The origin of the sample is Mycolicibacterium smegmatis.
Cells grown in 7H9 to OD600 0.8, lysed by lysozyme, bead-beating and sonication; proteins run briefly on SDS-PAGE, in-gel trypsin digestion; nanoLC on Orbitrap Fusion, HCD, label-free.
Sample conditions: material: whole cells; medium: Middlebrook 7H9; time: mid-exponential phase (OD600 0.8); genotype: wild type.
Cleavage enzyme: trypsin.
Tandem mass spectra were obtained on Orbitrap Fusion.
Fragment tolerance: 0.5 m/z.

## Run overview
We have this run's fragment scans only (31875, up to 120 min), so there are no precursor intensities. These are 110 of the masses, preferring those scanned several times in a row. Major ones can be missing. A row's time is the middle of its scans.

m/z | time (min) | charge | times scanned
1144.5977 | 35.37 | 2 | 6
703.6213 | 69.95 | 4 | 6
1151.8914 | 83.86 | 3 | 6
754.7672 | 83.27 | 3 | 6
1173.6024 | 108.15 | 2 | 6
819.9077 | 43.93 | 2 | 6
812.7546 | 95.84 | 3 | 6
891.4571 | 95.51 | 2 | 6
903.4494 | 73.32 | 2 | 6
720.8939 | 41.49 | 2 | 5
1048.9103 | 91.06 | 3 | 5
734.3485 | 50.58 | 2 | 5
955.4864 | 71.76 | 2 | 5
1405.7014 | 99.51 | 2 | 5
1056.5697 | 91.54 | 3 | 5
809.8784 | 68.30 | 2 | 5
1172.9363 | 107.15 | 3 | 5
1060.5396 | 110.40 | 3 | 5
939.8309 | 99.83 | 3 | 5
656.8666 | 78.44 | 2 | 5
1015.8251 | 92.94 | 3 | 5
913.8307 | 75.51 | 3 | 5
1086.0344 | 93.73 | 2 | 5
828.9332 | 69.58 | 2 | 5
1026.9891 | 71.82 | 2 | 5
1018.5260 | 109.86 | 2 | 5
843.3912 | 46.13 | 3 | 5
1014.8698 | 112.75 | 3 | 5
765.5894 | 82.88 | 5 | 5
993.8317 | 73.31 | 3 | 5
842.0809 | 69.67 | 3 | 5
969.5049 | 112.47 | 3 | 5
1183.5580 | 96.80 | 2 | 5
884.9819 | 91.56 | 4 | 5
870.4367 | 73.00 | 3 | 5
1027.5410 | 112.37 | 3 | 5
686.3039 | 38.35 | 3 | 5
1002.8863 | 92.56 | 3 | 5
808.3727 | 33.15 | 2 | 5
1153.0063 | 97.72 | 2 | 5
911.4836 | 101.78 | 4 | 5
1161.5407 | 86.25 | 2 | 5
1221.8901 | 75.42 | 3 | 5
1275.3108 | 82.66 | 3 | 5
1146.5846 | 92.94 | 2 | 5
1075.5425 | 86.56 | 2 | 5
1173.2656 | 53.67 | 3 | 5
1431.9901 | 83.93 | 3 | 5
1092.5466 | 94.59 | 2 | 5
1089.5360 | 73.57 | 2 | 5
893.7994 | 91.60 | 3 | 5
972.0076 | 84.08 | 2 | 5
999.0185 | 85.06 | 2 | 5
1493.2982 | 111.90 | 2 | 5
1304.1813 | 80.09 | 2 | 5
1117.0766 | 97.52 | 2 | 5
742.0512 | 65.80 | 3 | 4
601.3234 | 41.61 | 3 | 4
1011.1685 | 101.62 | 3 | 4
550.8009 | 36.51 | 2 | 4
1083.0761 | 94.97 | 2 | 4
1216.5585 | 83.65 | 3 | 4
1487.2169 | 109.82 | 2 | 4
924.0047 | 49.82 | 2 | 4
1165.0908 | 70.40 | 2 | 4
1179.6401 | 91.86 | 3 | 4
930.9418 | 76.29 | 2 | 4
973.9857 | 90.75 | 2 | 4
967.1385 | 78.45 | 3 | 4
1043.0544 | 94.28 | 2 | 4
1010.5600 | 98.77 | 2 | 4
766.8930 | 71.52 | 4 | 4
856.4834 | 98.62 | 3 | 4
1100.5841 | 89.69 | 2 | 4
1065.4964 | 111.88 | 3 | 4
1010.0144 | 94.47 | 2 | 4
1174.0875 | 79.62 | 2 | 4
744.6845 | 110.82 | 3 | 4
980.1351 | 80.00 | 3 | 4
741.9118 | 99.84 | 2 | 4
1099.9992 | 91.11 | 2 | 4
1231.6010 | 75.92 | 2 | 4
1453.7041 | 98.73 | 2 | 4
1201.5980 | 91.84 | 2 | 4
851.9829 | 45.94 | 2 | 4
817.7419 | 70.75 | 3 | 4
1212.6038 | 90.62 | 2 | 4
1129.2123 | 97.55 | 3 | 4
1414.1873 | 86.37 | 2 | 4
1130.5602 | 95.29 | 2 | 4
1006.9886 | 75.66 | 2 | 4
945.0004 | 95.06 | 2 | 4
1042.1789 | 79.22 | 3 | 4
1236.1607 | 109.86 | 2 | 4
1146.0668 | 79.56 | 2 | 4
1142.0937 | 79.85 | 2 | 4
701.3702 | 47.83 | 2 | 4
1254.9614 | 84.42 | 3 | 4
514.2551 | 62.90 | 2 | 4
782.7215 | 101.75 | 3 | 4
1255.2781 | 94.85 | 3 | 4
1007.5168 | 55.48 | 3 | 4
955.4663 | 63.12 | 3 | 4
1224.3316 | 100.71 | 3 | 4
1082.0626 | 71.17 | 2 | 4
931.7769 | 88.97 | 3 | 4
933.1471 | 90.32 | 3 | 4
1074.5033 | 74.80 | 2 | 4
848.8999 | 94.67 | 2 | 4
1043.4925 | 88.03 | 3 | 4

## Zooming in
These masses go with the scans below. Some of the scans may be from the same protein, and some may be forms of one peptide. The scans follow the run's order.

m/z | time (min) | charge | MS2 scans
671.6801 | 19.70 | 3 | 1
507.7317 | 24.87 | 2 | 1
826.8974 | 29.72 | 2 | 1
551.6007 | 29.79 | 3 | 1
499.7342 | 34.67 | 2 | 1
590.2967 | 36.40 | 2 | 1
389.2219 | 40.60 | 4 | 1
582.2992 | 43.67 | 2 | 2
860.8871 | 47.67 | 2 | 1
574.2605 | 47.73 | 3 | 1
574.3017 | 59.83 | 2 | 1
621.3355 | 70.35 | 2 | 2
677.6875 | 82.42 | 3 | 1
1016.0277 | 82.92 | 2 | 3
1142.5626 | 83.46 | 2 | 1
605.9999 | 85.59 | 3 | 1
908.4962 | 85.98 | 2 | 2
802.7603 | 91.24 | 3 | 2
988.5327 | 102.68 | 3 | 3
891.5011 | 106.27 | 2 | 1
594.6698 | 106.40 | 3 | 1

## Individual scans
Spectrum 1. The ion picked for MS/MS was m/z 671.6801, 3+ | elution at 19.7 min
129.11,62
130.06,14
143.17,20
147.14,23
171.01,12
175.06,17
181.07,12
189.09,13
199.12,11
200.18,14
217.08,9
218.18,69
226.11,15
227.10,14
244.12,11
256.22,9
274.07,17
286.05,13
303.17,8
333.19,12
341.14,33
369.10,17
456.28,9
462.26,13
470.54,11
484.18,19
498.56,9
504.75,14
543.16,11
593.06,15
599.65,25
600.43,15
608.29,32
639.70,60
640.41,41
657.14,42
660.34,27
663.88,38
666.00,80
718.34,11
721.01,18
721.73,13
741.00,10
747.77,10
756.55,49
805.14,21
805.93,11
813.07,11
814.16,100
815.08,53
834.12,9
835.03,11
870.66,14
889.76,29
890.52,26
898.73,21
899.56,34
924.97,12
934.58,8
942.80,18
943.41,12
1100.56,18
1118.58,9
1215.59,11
Sequence: ESGIDAKPREDKPKEDAK (prob. 99%)
From: Aspartate--tRNA(Asp/Asn) ligase (aspS, A0QWN3)
Matched peaks:
- y(1), 147.14
- y(2), 218.18
- y(3), 333.19
- y(4), 462.26
- y(10), 1215.59
- y(10)^2+, 608.29
- y(11)^2+, 657.14
- y(12)^2+, 721.01
- y(13)^2+, 756.55
- y(13)^3+, 504.75
- y(14)^2+, 814.16
- y(14)^3+, 543.16
- y(15)^2+, 870.66
- y(17)^2+, 942.80
- b(2), 217.08
- b(3), 274.07
- b(12)^2+, 663.88
- b(16)^2+, 898.73
- y(1)-H2O, 129.11
- y(2)-H2O, 200.18
- b(2)-H2O, 199.12
- b(5)-H2O, 484.18
- b(17)-H2O^2+, 924.97
- a(2), 189.09
- precursor-H2O^3+, 666.00

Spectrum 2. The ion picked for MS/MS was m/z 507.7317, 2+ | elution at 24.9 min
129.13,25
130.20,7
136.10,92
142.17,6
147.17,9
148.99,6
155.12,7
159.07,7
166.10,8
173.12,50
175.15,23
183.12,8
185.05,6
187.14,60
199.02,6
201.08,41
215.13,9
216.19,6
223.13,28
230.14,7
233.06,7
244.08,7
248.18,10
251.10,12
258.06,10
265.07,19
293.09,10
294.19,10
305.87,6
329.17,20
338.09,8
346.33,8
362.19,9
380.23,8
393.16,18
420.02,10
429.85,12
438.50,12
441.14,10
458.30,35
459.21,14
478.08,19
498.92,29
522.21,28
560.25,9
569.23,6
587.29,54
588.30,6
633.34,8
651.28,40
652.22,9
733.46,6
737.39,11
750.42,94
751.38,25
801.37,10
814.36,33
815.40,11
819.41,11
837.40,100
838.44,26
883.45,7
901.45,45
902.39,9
Sequence: ISYEEAM[Oxidation]R (prob. 99%)
From: Aspartate--tRNA(Asp/Asn) ligase (aspS, A0QWN3)
Matched peaks:
- y(1), 175.15
- y(3), 393.16
- y(4), 522.21
- y(5), 651.28
- y(6), 814.36
- y(7), 901.45
- b(2), 201.08
- y(5)-H2O, 633.34
- y(7)-H2O, 883.45
- b(2)-H2O, 183.12
- b(3)-H2O, 346.33
- a(2), 173.12
- precursor-H2O^2+, 498.92
- Y immonium, 136.10
- y(5) M+1, 652.22
- y(6) M+1, 815.40
- y(7) M+1, 902.39

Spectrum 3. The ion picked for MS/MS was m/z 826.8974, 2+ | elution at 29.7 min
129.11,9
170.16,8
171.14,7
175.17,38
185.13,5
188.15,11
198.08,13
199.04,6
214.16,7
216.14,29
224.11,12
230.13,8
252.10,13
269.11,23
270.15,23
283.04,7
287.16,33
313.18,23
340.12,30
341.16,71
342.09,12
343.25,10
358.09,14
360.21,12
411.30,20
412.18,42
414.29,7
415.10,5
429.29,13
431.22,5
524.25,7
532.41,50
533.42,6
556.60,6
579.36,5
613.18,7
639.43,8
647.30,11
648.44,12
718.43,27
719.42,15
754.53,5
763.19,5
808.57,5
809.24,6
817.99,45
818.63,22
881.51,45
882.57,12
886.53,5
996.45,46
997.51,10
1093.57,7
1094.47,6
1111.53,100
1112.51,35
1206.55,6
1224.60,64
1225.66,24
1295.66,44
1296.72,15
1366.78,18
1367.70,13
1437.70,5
Sequence: QSAAAIDDYADTAGKR (prob. 99%)
From: Short chain dehydrogenase (MSMEG_2026, A0QU00)
Matched peaks:
- y(1), 175.17
- y(3), 360.21
- y(4), 431.22
- y(5), 532.41
- y(6), 647.30
- y(7), 718.43
- y(8), 881.51
- y(9), 996.45
- y(10), 1111.53
- y(11), 1224.60
- y(12), 1295.66
- y(12)^2+, 648.44
- y(13), 1366.78
- y(14), 1437.70
- y(15)^2+, 763.19
- b(2), 216.14
- b(3), 287.16
- b(4), 358.09
- b(5), 429.29
- y(4)-NH3, 414.29
- y(11)-H2O, 1206.55
- b(2)-H2O, 198.08
- b(3)-H2O, 269.11
- b(3)-NH3, 270.15
- b(4)-H2O, 340.12
- b(4)-NH3, 341.16
- b(5)-H2O, 411.30
- b(5)-NH3, 412.18
- b(6)-H2O, 524.25
- a(2), 188.15
- b(7)-H2O or y(12)-H2O^2+, 639.43
- precursor-H2O^2+, 817.99
- y(5) M+1, 533.42
- y(8) M+1, 882.57
- y(9) M+1, 997.51
- y(10) M+1, 1112.51
- y(11) M+1, 1225.66
- y(12) M+1, 1296.72
- y(13) M+1, 1367.70

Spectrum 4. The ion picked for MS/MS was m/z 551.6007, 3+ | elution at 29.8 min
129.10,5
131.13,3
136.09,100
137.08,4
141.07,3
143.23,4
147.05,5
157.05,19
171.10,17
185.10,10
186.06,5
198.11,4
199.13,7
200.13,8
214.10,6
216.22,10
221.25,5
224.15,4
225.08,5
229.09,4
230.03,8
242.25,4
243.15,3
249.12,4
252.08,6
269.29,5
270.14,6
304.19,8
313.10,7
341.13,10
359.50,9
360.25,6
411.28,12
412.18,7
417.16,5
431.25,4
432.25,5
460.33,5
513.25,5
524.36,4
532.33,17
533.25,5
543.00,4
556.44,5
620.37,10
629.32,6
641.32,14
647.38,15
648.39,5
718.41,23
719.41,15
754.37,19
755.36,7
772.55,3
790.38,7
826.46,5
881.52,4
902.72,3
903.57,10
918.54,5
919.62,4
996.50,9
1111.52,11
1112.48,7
The same neutral mass as scan 3, in a different charge state and at about the same time. Recurring here: that scan's y(3), y(4), y(5), y(6), y(7), y(8), y(9) and y(10).
Sequence: QSAAAIDDYADTAGKR (prob. 99%)
From: Short chain dehydrogenase (MSMEG_2026, A0QU00)
Matched peaks:
- y(3), 360.25
- y(4), 431.25
- y(5), 532.33
- y(6), 647.38
- y(7), 718.41
- y(8), 881.52
- y(9), 996.50
- y(10), 1111.52
- y(10)^2+, 556.44
- y(1)-H2O, 157.05
- b(2)-H2O, 198.11
- b(2)-NH3, 199.13
- b(3)-NH3, 270.14
- b(4)-NH3, 341.13
- b(5)-H2O, 411.28
- b(6)-H2O, 524.36
- y(4)^2+ or b(2), 216.22
- Y immonium, 136.09
- y(5) M+1, 533.25
- y(10) M+1, 1112.48

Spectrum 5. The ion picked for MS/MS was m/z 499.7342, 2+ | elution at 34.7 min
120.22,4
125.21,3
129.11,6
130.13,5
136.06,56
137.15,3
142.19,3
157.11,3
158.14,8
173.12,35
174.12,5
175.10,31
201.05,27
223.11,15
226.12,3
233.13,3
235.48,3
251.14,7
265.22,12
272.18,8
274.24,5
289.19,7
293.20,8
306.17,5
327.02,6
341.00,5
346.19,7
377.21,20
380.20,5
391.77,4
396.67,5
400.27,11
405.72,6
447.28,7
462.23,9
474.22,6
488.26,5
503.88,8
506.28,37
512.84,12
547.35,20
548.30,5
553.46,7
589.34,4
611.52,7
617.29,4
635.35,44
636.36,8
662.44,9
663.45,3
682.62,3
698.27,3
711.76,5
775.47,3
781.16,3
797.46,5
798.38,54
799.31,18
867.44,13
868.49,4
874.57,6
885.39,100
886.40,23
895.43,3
Against scan 2, the neutral mass is about 16.00 Da lighter. Shared peaks include that scan's b(2) and y(1). Shifted by that mass: that scan's y(3) to 377.21, y(4) to 506.28, y(5) to 635.35, y(6) to 798.38, y(7) to 885.39.
Sequence: ISYEEAMR (prob. 99%)
From: Aspartate--tRNA(Asp/Asn) ligase (aspS, A0QWN3)
Matched peaks:
- y(1), 175.10
- y(2), 306.17
- y(3), 377.21
- y(4), 506.28
- y(5), 635.35
- y(6), 798.38
- y(7), 885.39
- b(2), 201.05
- y(1)-H2O, 157.11
- y(1)-NH3, 158.14
- y(2)-NH3, 289.19
- y(4)-H2O, 488.26
- y(5)-H2O, 617.29
- y(7)-H2O, 867.44
- b(3)-H2O, 346.19
- a(2), 173.12
- Y immonium, 136.06
- y(5) M+1, 636.36
- y(6) M+1, 799.31
- y(7)-H2O M+1, 868.49
- y(7) M+1, 886.40

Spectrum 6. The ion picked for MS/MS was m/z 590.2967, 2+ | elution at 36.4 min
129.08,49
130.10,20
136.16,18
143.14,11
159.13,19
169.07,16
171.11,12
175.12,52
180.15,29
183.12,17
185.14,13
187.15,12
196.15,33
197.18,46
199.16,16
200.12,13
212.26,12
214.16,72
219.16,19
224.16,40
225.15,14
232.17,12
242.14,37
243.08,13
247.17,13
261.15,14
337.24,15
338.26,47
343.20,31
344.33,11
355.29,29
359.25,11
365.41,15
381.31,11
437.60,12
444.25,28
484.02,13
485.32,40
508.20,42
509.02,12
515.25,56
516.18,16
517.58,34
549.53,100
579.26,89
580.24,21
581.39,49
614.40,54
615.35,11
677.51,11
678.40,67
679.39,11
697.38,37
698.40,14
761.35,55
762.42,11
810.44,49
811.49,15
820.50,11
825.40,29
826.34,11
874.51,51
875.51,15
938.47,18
Sequence: QLLM[Oxidation]VAGM[Oxidation]ER (prob. 99%)
From: Aspartate--tRNA(Asp/Asn) ligase (aspS, A0QWN3)
Matched peaks:
- y(1), 175.12
- y(4), 508.20
- y(5), 579.26
- y(6), 678.40
- y(7), 825.40
- y(8), 938.47
- b(2), 242.14
- b(3), 355.29
- b(2)-H2O, 224.16
- b(3)-H2O, 337.24
- b(3)-NH3, 338.26
- b(4)-NH3, 485.32
- a(2), 214.16
- precursor-H2O^2+, 581.39
- y(4) M+1, 509.02
- y(5) M+1, 580.24
- y(6) M+1, 679.39
- y(7) M+1, 826.34

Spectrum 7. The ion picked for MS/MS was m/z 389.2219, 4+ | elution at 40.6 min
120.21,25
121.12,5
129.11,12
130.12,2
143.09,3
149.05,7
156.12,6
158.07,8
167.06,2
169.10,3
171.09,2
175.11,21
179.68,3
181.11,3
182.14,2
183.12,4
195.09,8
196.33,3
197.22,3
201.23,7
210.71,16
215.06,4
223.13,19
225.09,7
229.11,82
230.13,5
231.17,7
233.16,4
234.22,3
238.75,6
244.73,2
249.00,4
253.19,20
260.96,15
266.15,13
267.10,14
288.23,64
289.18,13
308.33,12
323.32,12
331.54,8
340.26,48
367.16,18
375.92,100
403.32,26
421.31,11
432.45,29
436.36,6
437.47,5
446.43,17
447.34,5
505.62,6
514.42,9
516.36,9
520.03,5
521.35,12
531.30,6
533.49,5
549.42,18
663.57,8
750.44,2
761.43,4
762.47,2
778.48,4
Sequence: RRDHGGVIFIDLR (prob. 99%)
From: Aspartate--tRNA(Asp/Asn) ligase (aspS, A0QWN3)
Matched peaks:
- y(1), 175.11
- y(2), 288.23
- y(3), 403.32
- y(4), 516.36
- y(5), 663.57
- b(6)^2+, 340.26
- b(7), 778.48
- b(8)^2+, 446.43
- b(9)^2+, 520.03
- a(1), 129.11
- F immonium, 120.21

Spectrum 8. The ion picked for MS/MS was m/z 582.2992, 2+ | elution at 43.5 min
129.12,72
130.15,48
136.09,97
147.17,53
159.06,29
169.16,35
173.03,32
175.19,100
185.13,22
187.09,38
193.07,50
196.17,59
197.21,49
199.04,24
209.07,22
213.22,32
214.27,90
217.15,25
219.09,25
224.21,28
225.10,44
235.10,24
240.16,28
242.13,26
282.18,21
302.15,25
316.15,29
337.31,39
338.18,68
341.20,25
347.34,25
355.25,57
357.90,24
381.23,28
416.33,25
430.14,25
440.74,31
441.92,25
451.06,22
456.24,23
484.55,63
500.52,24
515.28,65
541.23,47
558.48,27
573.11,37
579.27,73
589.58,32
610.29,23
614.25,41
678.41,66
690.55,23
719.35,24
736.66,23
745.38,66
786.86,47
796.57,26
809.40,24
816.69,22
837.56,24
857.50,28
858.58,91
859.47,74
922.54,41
Compared with scan 6, the neutral mass is about 15.99 Da lighter. The peaks in common include that scan's b(2), b(3), y(1), y(5) and y(6). Shifted by that mass: scan 6's y(7) to 809.40, y(8) to 922.54.
Sequence: QLLMVAGM[Oxidation]ER (prob. 99%)
From: Aspartate--tRNA(Asp/Asn) ligase (aspS, A0QWN3)
Matched peaks:
- y(1), 175.19
- y(5), 579.27
- y(6), 678.41
- y(7), 809.40
- y(8), 922.54
- b(2), 242.13
- b(3), 355.25
- b(2)-H2O, 224.21
- b(3)-H2O, 337.31
- a(2), 214.27
- precursor-H2O^2+, 573.11

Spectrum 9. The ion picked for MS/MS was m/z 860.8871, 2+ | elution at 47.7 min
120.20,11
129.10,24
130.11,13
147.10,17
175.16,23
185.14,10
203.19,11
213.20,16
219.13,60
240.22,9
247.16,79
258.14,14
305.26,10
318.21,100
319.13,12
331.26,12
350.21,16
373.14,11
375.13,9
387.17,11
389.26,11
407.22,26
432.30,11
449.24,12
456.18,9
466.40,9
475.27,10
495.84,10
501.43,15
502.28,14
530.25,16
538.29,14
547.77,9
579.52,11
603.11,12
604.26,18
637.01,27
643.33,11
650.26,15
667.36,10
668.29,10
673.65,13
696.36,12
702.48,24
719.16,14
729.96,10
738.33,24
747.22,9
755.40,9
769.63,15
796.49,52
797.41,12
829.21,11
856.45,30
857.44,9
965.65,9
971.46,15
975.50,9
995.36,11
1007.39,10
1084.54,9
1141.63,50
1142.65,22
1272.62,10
Sequence: VFAMMGIDHDEAQEK (prob. 99%)
From: Aspartate--tRNA(Asp/Asn) ligase (aspS, A0QWN3)
Matched peaks:
- y(1), 147.10
- y(4), 475.27
- y(5), 604.26
- y(7), 856.45
- y(8), 971.46
- y(9), 1084.54
- y(10), 1141.63
- y(11), 1272.62
- y(11)^2+, 637.01
- y(12)^2+, 702.48
- b(2), 247.16
- b(3), 318.21
- b(4), 449.24
- y(1)-H2O, 129.10
- y(2)-H2O, 258.14
- y(3)-NH3, 387.17
- a(2), 219.13
- F immonium, 120.20
- y(7) M+1, 857.44
- y(10) M+1, 1142.65

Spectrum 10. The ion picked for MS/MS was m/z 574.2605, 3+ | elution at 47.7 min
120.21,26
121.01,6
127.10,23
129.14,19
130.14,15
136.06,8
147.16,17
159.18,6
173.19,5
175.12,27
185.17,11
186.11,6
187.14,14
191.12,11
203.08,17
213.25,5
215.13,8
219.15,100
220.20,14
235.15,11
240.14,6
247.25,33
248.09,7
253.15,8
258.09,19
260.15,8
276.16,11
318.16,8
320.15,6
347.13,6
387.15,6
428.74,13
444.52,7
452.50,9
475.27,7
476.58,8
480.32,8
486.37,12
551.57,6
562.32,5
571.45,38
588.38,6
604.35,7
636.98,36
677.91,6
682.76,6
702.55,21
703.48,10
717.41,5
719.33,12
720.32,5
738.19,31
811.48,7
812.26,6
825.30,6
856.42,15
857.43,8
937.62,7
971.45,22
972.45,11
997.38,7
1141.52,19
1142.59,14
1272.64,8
The same neutral mass as scan 9, in a different charge state and at about the same time. Recurring here: that scan's y(4), y(5), y(7), y(8), y(10), y(11), y(11)^2+ and y(12)^2+.
Sequence: VFAMMGIDHDEAQEK (prob. 99%)
From: Aspartate--tRNA(Asp/Asn) ligase (aspS, A0QWN3)
Matched peaks:
- y(1), 147.16
- y(2), 276.16
- y(4), 475.27
- y(5), 604.35
- y(6), 719.33
- y(7), 856.42
- y(7)^2+, 428.74
- y(8), 971.45
- y(8)^2+, 486.37
- y(10), 1141.52
- y(10)^2+, 571.45
- y(11), 1272.64
- y(11)^2+, 636.98
- y(12)^2+, 702.55
- y(13)^2+, 738.19
- y(14)^2+, 811.48
- b(2), 247.25
- b(3), 318.16
- y(1)-H2O, 129.14
- y(2)-H2O, 258.09
- y(3)-NH3, 387.15
- a(2), 219.15
- F immonium, 120.21
- y(6) M+1, 720.32
- y(7) M+1, 857.43
- y(8) M+1, 972.45
- y(10) M+1, 1142.59

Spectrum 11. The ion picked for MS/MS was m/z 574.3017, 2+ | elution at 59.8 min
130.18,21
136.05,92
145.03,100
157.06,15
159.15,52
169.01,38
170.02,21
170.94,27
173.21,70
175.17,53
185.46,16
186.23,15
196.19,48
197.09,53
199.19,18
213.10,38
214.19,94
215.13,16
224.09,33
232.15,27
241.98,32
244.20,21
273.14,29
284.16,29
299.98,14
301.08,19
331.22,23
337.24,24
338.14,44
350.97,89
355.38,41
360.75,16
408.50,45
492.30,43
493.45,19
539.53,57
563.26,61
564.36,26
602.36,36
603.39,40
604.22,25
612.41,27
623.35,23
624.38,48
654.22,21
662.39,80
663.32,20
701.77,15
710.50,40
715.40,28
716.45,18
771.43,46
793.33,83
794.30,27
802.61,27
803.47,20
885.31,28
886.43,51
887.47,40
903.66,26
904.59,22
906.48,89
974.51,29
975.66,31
Compared with scan 8, this peptide measures about 16.00 Da lighter. The peaks in common include that scan's b(3) and y(1). Shifted by that mass: scan 8's y(5) to 563.26, y(6) to 662.39, y(7) to 793.33, y(8) to 906.48.
Sequence: QLLMVAGMER (prob. 99%)
From: Aspartate--tRNA(Asp/Asn) ligase (aspS, A0QWN3)
Matched peaks:
- y(1), 175.17
- y(4), 492.30
- y(5), 563.26
- y(6), 662.39
- y(7), 793.33
- y(8), 906.48
- b(3), 355.38
- y(1)-H2O, 157.06
- b(2)-H2O, 224.09
- b(3)-H2O, 337.24
- a(2), 214.19
- y(4) M+1, 493.45
- y(5) M+1, 564.36
- y(6) M+1, 663.32
- y(7) M+1, 794.30

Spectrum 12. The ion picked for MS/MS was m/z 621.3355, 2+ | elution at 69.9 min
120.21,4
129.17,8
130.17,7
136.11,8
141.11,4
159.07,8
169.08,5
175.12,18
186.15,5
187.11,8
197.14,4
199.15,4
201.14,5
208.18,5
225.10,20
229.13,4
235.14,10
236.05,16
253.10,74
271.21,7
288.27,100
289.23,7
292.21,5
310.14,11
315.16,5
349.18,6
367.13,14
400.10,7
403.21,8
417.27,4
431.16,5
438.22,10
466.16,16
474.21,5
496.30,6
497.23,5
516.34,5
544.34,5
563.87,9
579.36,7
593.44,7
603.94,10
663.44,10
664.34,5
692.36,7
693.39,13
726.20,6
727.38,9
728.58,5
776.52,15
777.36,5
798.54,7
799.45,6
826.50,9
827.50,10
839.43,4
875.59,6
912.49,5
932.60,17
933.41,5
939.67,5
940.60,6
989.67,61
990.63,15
Against scan 7, this peptide measures about 312.20 Da lighter. Recurring here: that scan's y(1), y(2), y(3), y(4) and y(5). Shifted by that mass: scan 7's b(7) to 466.16 (b(5) here).
Sequence: DHGGVIFIDLR (prob. 99%)
From: Aspartate--tRNA(Asp/Asn) ligase (aspS, A0QWN3)
Matched peaks:
- y(1), 175.12
- y(2), 288.27
- y(3), 403.21
- y(4), 516.34
- y(5), 663.44
- y(6), 776.52
- y(7), 875.59
- y(8), 932.60
- y(9), 989.67
- y(10)^2+, 563.87
- b(2), 253.10
- b(3), 310.14
- b(4), 367.13
- b(5), 466.16
- b(6), 579.36
- b(8), 839.43
- y(2)-NH3, 271.21
- b(2)-H2O, 235.14
- b(2)-NH3, 236.05
- b(3)-H2O, 292.21
- b(4)-H2O, 349.18
- a(2), 225.10
- a(5) or y(7)^2+, 438.22
- F immonium, 120.21
- y(5) M+1, 664.34
- y(6) M+1, 777.36
- y(8) M+1, 933.41
- y(9) M+1, 990.63

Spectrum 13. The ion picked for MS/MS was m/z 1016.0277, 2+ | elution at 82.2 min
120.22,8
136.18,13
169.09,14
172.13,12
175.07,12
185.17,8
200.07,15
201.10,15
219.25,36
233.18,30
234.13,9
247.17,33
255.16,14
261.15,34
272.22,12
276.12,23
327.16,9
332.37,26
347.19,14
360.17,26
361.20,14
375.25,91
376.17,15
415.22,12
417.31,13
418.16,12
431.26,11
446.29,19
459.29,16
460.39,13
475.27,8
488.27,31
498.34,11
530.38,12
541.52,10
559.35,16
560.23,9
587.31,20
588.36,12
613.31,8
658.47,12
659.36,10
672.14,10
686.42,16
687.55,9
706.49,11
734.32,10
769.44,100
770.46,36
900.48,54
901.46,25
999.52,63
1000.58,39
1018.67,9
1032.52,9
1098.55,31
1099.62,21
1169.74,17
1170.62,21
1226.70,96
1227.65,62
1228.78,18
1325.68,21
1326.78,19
Sequence: VFQAPYVGAVVMPGGASQPR (prob. 99%)
From: Aspartate--tRNA(Asp/Asn) ligase (aspS, A0QWN3)
Matched peaks:
- y(1), 175.07
- y(2), 272.22
- y(8), 769.44
- y(9), 900.48
- y(10), 999.52
- y(11), 1098.55
- y(12), 1169.74
- y(13), 1226.70
- y(14), 1325.68
- b(2), 247.17
- b(3), 375.25
- b(4), 446.29
- b(6), 706.49
- b(10), 1032.52
- y(2)-NH3, 255.16
- a(2), 219.25
- a(3), 347.19
- F immonium, 120.22
- Y immonium, 136.18
- b(3) M+1, 376.17
- y(8) M+1, 770.46
- y(9) M+1, 901.46
- y(10) M+1, 1000.58
- y(11) M+1, 1099.62
- y(13) M+1, 1227.65
- y(14) M+1, 1326.78

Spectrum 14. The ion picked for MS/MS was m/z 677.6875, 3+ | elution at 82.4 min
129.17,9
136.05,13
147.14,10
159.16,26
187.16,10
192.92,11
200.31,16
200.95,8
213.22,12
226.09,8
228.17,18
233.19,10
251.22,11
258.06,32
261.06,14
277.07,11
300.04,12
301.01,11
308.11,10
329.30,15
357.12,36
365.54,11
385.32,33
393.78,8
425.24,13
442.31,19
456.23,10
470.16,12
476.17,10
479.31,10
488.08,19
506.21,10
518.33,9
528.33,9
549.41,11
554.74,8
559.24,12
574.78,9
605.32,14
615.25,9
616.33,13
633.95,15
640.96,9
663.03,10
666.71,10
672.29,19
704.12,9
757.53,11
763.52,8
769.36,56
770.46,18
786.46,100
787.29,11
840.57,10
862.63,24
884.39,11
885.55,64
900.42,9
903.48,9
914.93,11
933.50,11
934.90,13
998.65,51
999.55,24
Sequence: VFQAPYVGAVVMPGGASQPR (prob. 90%)
From: Aspartate--tRNA(Asp/Asn) ligase (aspS, A0QWN3)
Matched peaks:
- y(6), 615.25
- y(7), 672.29
- y(8), 769.36
- y(8)^2+, 385.32
- y(9), 900.42
- b(8), 862.63
- b(9), 933.50
- b(3)-H2O, 357.12
- Y immonium, 136.05
- y(8) M+1, 770.46

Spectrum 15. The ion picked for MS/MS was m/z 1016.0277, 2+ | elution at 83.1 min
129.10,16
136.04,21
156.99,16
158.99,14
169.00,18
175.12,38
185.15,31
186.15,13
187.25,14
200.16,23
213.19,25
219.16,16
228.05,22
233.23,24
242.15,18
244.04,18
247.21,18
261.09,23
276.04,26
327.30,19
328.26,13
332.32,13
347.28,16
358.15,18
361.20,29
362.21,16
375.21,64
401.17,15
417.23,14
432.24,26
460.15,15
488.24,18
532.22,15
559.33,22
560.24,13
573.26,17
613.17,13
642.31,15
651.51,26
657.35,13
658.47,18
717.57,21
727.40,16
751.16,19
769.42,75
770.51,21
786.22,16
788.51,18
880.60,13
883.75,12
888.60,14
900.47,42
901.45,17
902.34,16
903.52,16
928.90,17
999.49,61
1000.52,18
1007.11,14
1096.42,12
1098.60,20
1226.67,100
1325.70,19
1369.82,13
The same precursor as scan 13. Shared peaks include that scan's b(3), y(1), y(8), y(9), y(10), y(11), y(13) and y(14).
Sequence: VFQAPYVGAVVMPGGASQPR (prob. 90%)
From: Aspartate--tRNA(Asp/Asn) ligase (aspS, A0QWN3)
Matched peaks:
- y(1), 175.12
- y(8), 769.42
- y(9), 900.47
- y(10), 999.49
- y(11), 1098.60
- y(13), 1226.67
- y(14), 1325.70
- b(2), 247.21
- b(3), 375.21
- b(3)-NH3, 358.15
- b(7)-NH3, 788.51
- a(2), 219.16
- a(3), 347.28
- precursor-H2O^2+, 1007.11
- Y immonium, 136.04
- y(8) M+1, 770.51
- y(9) M+1, 901.45
- y(10) M+1, 1000.52

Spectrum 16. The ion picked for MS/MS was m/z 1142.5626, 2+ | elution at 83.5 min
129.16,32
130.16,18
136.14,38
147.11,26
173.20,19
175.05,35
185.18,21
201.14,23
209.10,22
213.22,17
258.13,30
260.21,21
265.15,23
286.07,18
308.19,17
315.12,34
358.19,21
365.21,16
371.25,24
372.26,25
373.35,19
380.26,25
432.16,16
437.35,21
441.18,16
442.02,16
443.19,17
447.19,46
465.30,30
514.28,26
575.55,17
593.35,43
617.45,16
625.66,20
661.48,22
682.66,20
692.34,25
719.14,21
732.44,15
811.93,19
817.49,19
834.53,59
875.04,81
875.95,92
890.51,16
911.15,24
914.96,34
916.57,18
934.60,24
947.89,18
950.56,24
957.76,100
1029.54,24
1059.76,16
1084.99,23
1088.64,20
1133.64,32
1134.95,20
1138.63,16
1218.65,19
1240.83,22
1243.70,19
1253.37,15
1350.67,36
Sequence: DGLVAHVGANPGDC[Carbamidomethyl]IFFAAGPAK (prob. 99%)
From: Aspartate--tRNA(Asp/Asn) ligase (aspS, A0QWN3)
Matched peaks:
- y(1), 147.11
- y(3), 315.12
- y(4), 372.26
- y(5), 443.19
- y(6), 514.28
- y(7), 661.48
- y(13), 1350.67
- y(18)^2+, 914.96
- y(19)^2+, 950.56
- y(22)^2+, 1084.99
- b(2), 173.20
- b(3), 286.07
- b(6), 593.35
- b(7), 692.34
- b(10), 934.60
- b(12), 1088.64
- y(1)-H2O, 129.16
- y(2)-NH3, 201.14
- a(3), 258.13
- precursor-H2O^2+, 1133.64

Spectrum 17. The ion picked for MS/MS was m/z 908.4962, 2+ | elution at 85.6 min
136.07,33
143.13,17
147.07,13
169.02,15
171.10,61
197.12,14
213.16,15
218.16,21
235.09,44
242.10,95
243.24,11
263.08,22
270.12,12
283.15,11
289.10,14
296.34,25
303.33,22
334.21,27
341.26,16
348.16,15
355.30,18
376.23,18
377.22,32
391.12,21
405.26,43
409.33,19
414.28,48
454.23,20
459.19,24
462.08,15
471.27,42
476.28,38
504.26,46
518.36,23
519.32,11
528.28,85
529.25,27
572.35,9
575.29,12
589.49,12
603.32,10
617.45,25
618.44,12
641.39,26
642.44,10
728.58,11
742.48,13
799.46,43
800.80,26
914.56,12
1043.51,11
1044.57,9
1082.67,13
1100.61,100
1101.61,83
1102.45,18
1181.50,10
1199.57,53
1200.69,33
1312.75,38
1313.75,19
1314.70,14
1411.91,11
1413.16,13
Sequence: GLAYVLVGEDGTLGGPVAK (prob. 99%)
From: Aspartate--tRNA(Asp/Asn) ligase (aspS, A0QWN3)
Matched peaks:
- y(1), 147.07
- y(2), 218.16
- y(4), 414.28
- y(5), 471.27
- y(6), 528.28
- y(7), 641.39
- y(8), 742.48
- y(9), 799.46
- y(10), 914.56
- y(11), 1043.51
- y(12), 1100.61
- y(13), 1199.57
- y(14), 1312.75
- y(15), 1411.91
- b(2), 171.10
- b(3), 242.10
- b(4), 405.26
- b(5), 504.26
- b(6), 617.45
- y(5)-NH3, 454.23
- a(2), 143.13
- a(4), 377.22
- a(5), 476.28
- Y immonium, 136.07
- y(6) M+1, 529.25
- b(6) M+1, 618.44
- y(7) M+1, 642.44
- y(12) M+1, 1101.61
- y(13) M+1, 1200.69
- y(14) M+1, 1313.75

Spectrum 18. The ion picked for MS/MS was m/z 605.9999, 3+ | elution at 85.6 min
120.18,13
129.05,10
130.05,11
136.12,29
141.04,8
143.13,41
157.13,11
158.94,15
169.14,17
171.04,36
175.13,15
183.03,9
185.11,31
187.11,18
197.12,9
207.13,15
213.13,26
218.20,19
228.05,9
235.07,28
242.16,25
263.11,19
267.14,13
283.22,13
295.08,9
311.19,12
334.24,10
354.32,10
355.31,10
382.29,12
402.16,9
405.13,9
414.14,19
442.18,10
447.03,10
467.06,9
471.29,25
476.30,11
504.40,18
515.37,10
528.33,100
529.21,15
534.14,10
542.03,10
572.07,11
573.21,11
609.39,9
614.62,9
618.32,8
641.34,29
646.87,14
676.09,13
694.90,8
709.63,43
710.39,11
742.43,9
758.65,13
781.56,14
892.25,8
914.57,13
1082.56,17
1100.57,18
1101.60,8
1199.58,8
Same neutral mass as scan 17, at another charge and at about the same time. The peaks in common include that scan's y(4), y(5), y(6), y(7), y(8), y(10), y(12) and y(13).
Sequence: GLAYVLVGEDGTLGGPVAK (prob. 99%)
From: Aspartate--tRNA(Asp/Asn) ligase (aspS, A0QWN3)
Matched peaks:
- y(2), 218.20
- y(4), 414.14
- y(5), 471.29
- y(6), 528.33
- y(7), 641.34
- y(8), 742.43
- y(10), 914.57
- y(12), 1100.57
- y(13), 1199.58
- b(2), 171.04
- b(3), 242.16
- b(4), 405.13
- b(5), 504.40
- y(1)-NH3, 130.05
- y(12)-H2O, 1082.56
- a(2), 143.13
- a(5), 476.30
- Y immonium, 136.12
- y(6) M+1, 529.21
- y(12) M+1, 1101.60

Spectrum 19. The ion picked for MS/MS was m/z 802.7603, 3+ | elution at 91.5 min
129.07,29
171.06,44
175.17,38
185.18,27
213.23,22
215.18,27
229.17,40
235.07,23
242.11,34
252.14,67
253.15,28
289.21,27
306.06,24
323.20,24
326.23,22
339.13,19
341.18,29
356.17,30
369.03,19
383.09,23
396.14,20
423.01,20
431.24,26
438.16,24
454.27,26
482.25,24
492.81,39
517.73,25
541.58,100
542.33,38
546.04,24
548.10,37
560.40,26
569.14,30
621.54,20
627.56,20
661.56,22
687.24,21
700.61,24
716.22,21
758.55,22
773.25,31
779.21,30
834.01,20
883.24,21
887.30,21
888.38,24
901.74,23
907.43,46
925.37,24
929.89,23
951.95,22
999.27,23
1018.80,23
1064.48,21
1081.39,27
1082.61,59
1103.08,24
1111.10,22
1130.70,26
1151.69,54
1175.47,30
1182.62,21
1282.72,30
Sequence: GAIVNISSIGAQITPPGSGYYAAAK (prob. 90%)
From: Short chain dehydrogenase (MSMEG_2026, A0QU00)
Matched peaks:
- y(3), 289.21
- y(9), 887.30
- y(10)^2+, 492.81
- y(11), 1081.39
- y(12), 1182.62
- y(24)^2+, 1175.47
- b(2), 129.07
- b(3), 242.11
- b(4), 341.18
- b(4)^2+, 171.06
- y(11)-NH3, 1064.48
- b(4)-H2O, 323.20
- b(5)-NH3, 438.16
- b(24)^2+ or y(23)-H2O^2+, 1130.70

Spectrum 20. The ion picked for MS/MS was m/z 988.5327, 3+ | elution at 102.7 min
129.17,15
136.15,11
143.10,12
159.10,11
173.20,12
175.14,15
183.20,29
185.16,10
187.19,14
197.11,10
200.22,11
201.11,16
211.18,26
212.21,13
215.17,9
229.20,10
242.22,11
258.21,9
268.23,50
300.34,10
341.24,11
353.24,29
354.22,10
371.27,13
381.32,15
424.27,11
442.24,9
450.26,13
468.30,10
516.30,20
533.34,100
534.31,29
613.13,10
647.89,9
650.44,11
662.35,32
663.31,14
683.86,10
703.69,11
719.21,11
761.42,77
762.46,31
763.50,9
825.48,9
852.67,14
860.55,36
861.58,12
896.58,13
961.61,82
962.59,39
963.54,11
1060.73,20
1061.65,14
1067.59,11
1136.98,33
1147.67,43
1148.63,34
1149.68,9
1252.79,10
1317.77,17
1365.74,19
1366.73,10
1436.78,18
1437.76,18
Sequence: AAVEGLSGSLHTELAPLGISVTVVEPGGFR (prob. 99%)
From: Short chain dehydrogenase (MSMEG_2026, A0QU00)
Matched peaks:
- y(1), 175.14
- y(5), 533.34
- y(6), 662.35
- y(7), 761.42
- y(7)^2+, 381.32
- y(8), 860.55
- y(9), 961.61
- y(10), 1060.73
- y(11), 1147.67
- y(13), 1317.77
- b(2), 143.10
- b(3), 242.22
- b(4), 371.27
- b(13), 1252.79
- b(14), 1365.74
- b(15), 1436.78
- b(15)^2+, 719.21
- b(18)^2+, 852.67
- y(5)-NH3, 516.30
- b(4)-H2O, 353.24
- b(4)-H2O M+1, 354.22
- y(5) M+1, 534.31
- y(6) M+1, 663.31
- y(7) M+1, 762.46
- y(8) M+1, 861.58
- y(9) M+1, 962.59
- y(10) M+1, 1061.65
- y(11) M+1, 1148.63
- b(14) M+1, 1366.73

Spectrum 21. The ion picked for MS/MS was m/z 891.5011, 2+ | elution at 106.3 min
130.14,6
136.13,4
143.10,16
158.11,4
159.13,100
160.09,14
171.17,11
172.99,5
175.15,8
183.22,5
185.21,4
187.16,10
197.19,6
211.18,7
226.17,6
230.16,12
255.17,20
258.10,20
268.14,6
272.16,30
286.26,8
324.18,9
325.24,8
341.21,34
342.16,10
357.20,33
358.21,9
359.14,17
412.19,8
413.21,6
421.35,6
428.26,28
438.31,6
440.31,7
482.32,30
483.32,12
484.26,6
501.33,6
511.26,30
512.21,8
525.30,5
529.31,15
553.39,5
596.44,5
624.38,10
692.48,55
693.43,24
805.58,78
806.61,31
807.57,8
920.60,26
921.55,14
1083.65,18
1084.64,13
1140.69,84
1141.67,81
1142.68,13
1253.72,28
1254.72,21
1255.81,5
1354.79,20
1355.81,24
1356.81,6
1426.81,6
Sequence: AVWATIGYDLPLPLPR (prob. 99%)
From: Aspartate--tRNA(Asp/Asn) ligase (aspS, A0QWN3)
Matched peaks:
- y(1), 175.15
- y(2), 272.16
- y(4), 482.32
- y(6), 692.48
- y(7), 805.58
- y(8), 920.60
- y(9), 1083.65
- y(10), 1140.69
- y(11), 1253.72
- y(12), 1354.79
- b(2), 171.17
- b(3), 357.20
- b(4), 428.26
- b(5), 529.31
- y(1)-NH3, 158.11
- y(2)-NH3, 255.17
- b(5)-H2O, 511.26
- b(6)-H2O, 624.38
- a(2), 143.10
- a(5), 501.33
- Y immonium, 136.13
- W immonium, 159.13
- b(3) M+1, 358.21
- y(4) M+1, 483.32
- b(5)-H2O M+1, 512.21
- y(6) M+1, 693.43
- y(7) M+1, 806.61
- y(8) M+1, 921.55
- y(9) M+1, 1084.64
- y(11) M+1, 1254.72

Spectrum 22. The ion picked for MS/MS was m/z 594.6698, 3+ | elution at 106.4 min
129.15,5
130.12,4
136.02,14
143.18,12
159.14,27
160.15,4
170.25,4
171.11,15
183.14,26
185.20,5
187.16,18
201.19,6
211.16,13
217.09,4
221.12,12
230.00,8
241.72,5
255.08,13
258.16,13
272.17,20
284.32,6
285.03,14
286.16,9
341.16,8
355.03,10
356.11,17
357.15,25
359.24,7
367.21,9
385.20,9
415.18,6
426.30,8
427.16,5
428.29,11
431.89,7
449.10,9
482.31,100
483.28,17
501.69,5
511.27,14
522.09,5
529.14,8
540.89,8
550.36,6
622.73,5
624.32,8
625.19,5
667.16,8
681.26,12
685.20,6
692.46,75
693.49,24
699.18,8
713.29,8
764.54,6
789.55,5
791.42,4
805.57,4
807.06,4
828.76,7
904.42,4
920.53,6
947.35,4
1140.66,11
Same neutral mass as scan 21, in a different charge state and at about the same time. Recurring here: that scan's b(4), b(5), y(2), y(4), y(6), y(7), y(8) and y(10).
Sequence: AVWATIGYDLPLPLPR (prob. 99%)
From: Aspartate--tRNA(Asp/Asn) ligase (aspS, A0QWN3)
Matched peaks:
- y(2), 272.17
- y(3), 385.20
- y(4), 482.31
- y(4)^2+, 241.72
- y(6), 692.46
- y(7), 805.57
- y(8), 920.53
- y(10), 1140.66
- y(13)^2+, 713.29
- b(2), 171.11
- b(3), 357.15
- b(4), 428.29
- b(5), 529.14
- b(8)^2+, 431.89
- y(2)-NH3, 255.08
- y(3)-H2O, 367.21
- b(5)-H2O, 511.27
- b(6)-H2O, 624.32
- a(2), 143.18
- Y immonium, 136.02
- W immonium, 159.14
- y(4) M+1, 483.28
- y(6) M+1, 693.49

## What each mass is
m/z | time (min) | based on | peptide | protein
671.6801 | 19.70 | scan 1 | ESGIDAKPREDKPKEDAK | aspS
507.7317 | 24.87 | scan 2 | ISYEEAM[Oxidation]R | aspS
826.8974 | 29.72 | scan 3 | QSAAAIDDYADTAGKR | Short chain dehydrogenase (A0QU00)
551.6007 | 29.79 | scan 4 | QSAAAIDDYADTAGKR | Short chain dehydrogenase (A0QU00)
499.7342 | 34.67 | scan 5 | ISYEEAMR | aspS
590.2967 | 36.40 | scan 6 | QLLM[Oxidation]VAGM[Oxidation]ER | aspS
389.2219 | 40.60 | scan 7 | RRDHGGVIFIDLR | aspS
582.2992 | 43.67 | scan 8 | QLLMVAGM[Oxidation]ER | aspS
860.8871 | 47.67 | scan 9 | VFAMMGIDHDEAQEK | aspS
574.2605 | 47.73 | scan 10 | VFAMMGIDHDEAQEK | aspS
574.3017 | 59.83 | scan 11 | QLLMVAGMER | aspS
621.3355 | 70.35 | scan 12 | DHGGVIFIDLR | aspS
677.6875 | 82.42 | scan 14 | VFQAPYVGAVVMPGGASQPR | aspS
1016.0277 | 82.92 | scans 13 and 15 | VFQAPYVGAVVMPGGASQPR | aspS
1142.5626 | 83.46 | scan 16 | DGLVAHVGANPGDC[Carbamidomethyl]IFFAAGPAK | aspS
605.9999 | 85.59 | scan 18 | GLAYVLVGEDGTLGGPVAK | aspS
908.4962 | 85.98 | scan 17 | GLAYVLVGEDGTLGGPVAK | aspS
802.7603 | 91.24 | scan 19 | GAIVNISSIGAQITPPGSGYYAAAK | Short chain dehydrogenase (A0QU00)
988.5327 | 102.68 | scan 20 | AAVEGLSGSLHTELAPLGISVTVVEPGGFR | Short chain dehydrogenase (A0QU00)
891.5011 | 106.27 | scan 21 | AVWATIGYDLPLPLPR | aspS
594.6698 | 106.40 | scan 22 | AVWATIGYDLPLPLPR | aspS

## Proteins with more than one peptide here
- Scans 1, 2, 5, 6, 7, 8, 9, 10, 11, 12, 13, 14, 15, 16, 17, 18, 21 and 22: 10 peptides of Aspartate--tRNA(Asp/Asn) ligase (aspS, A0QWN3). These scans cover residues 28-40, 198-207, 253-276, 305-324, 341-359, 367-389, 499-513 and 578-595 of its 598 residues.
- Scans 3, 4, 19 and 20: 3 peptides of Short chain dehydrogenase (MSMEG_2026, A0QU00). These scans cover residues 127-181 and 191-206 of its 276 residues.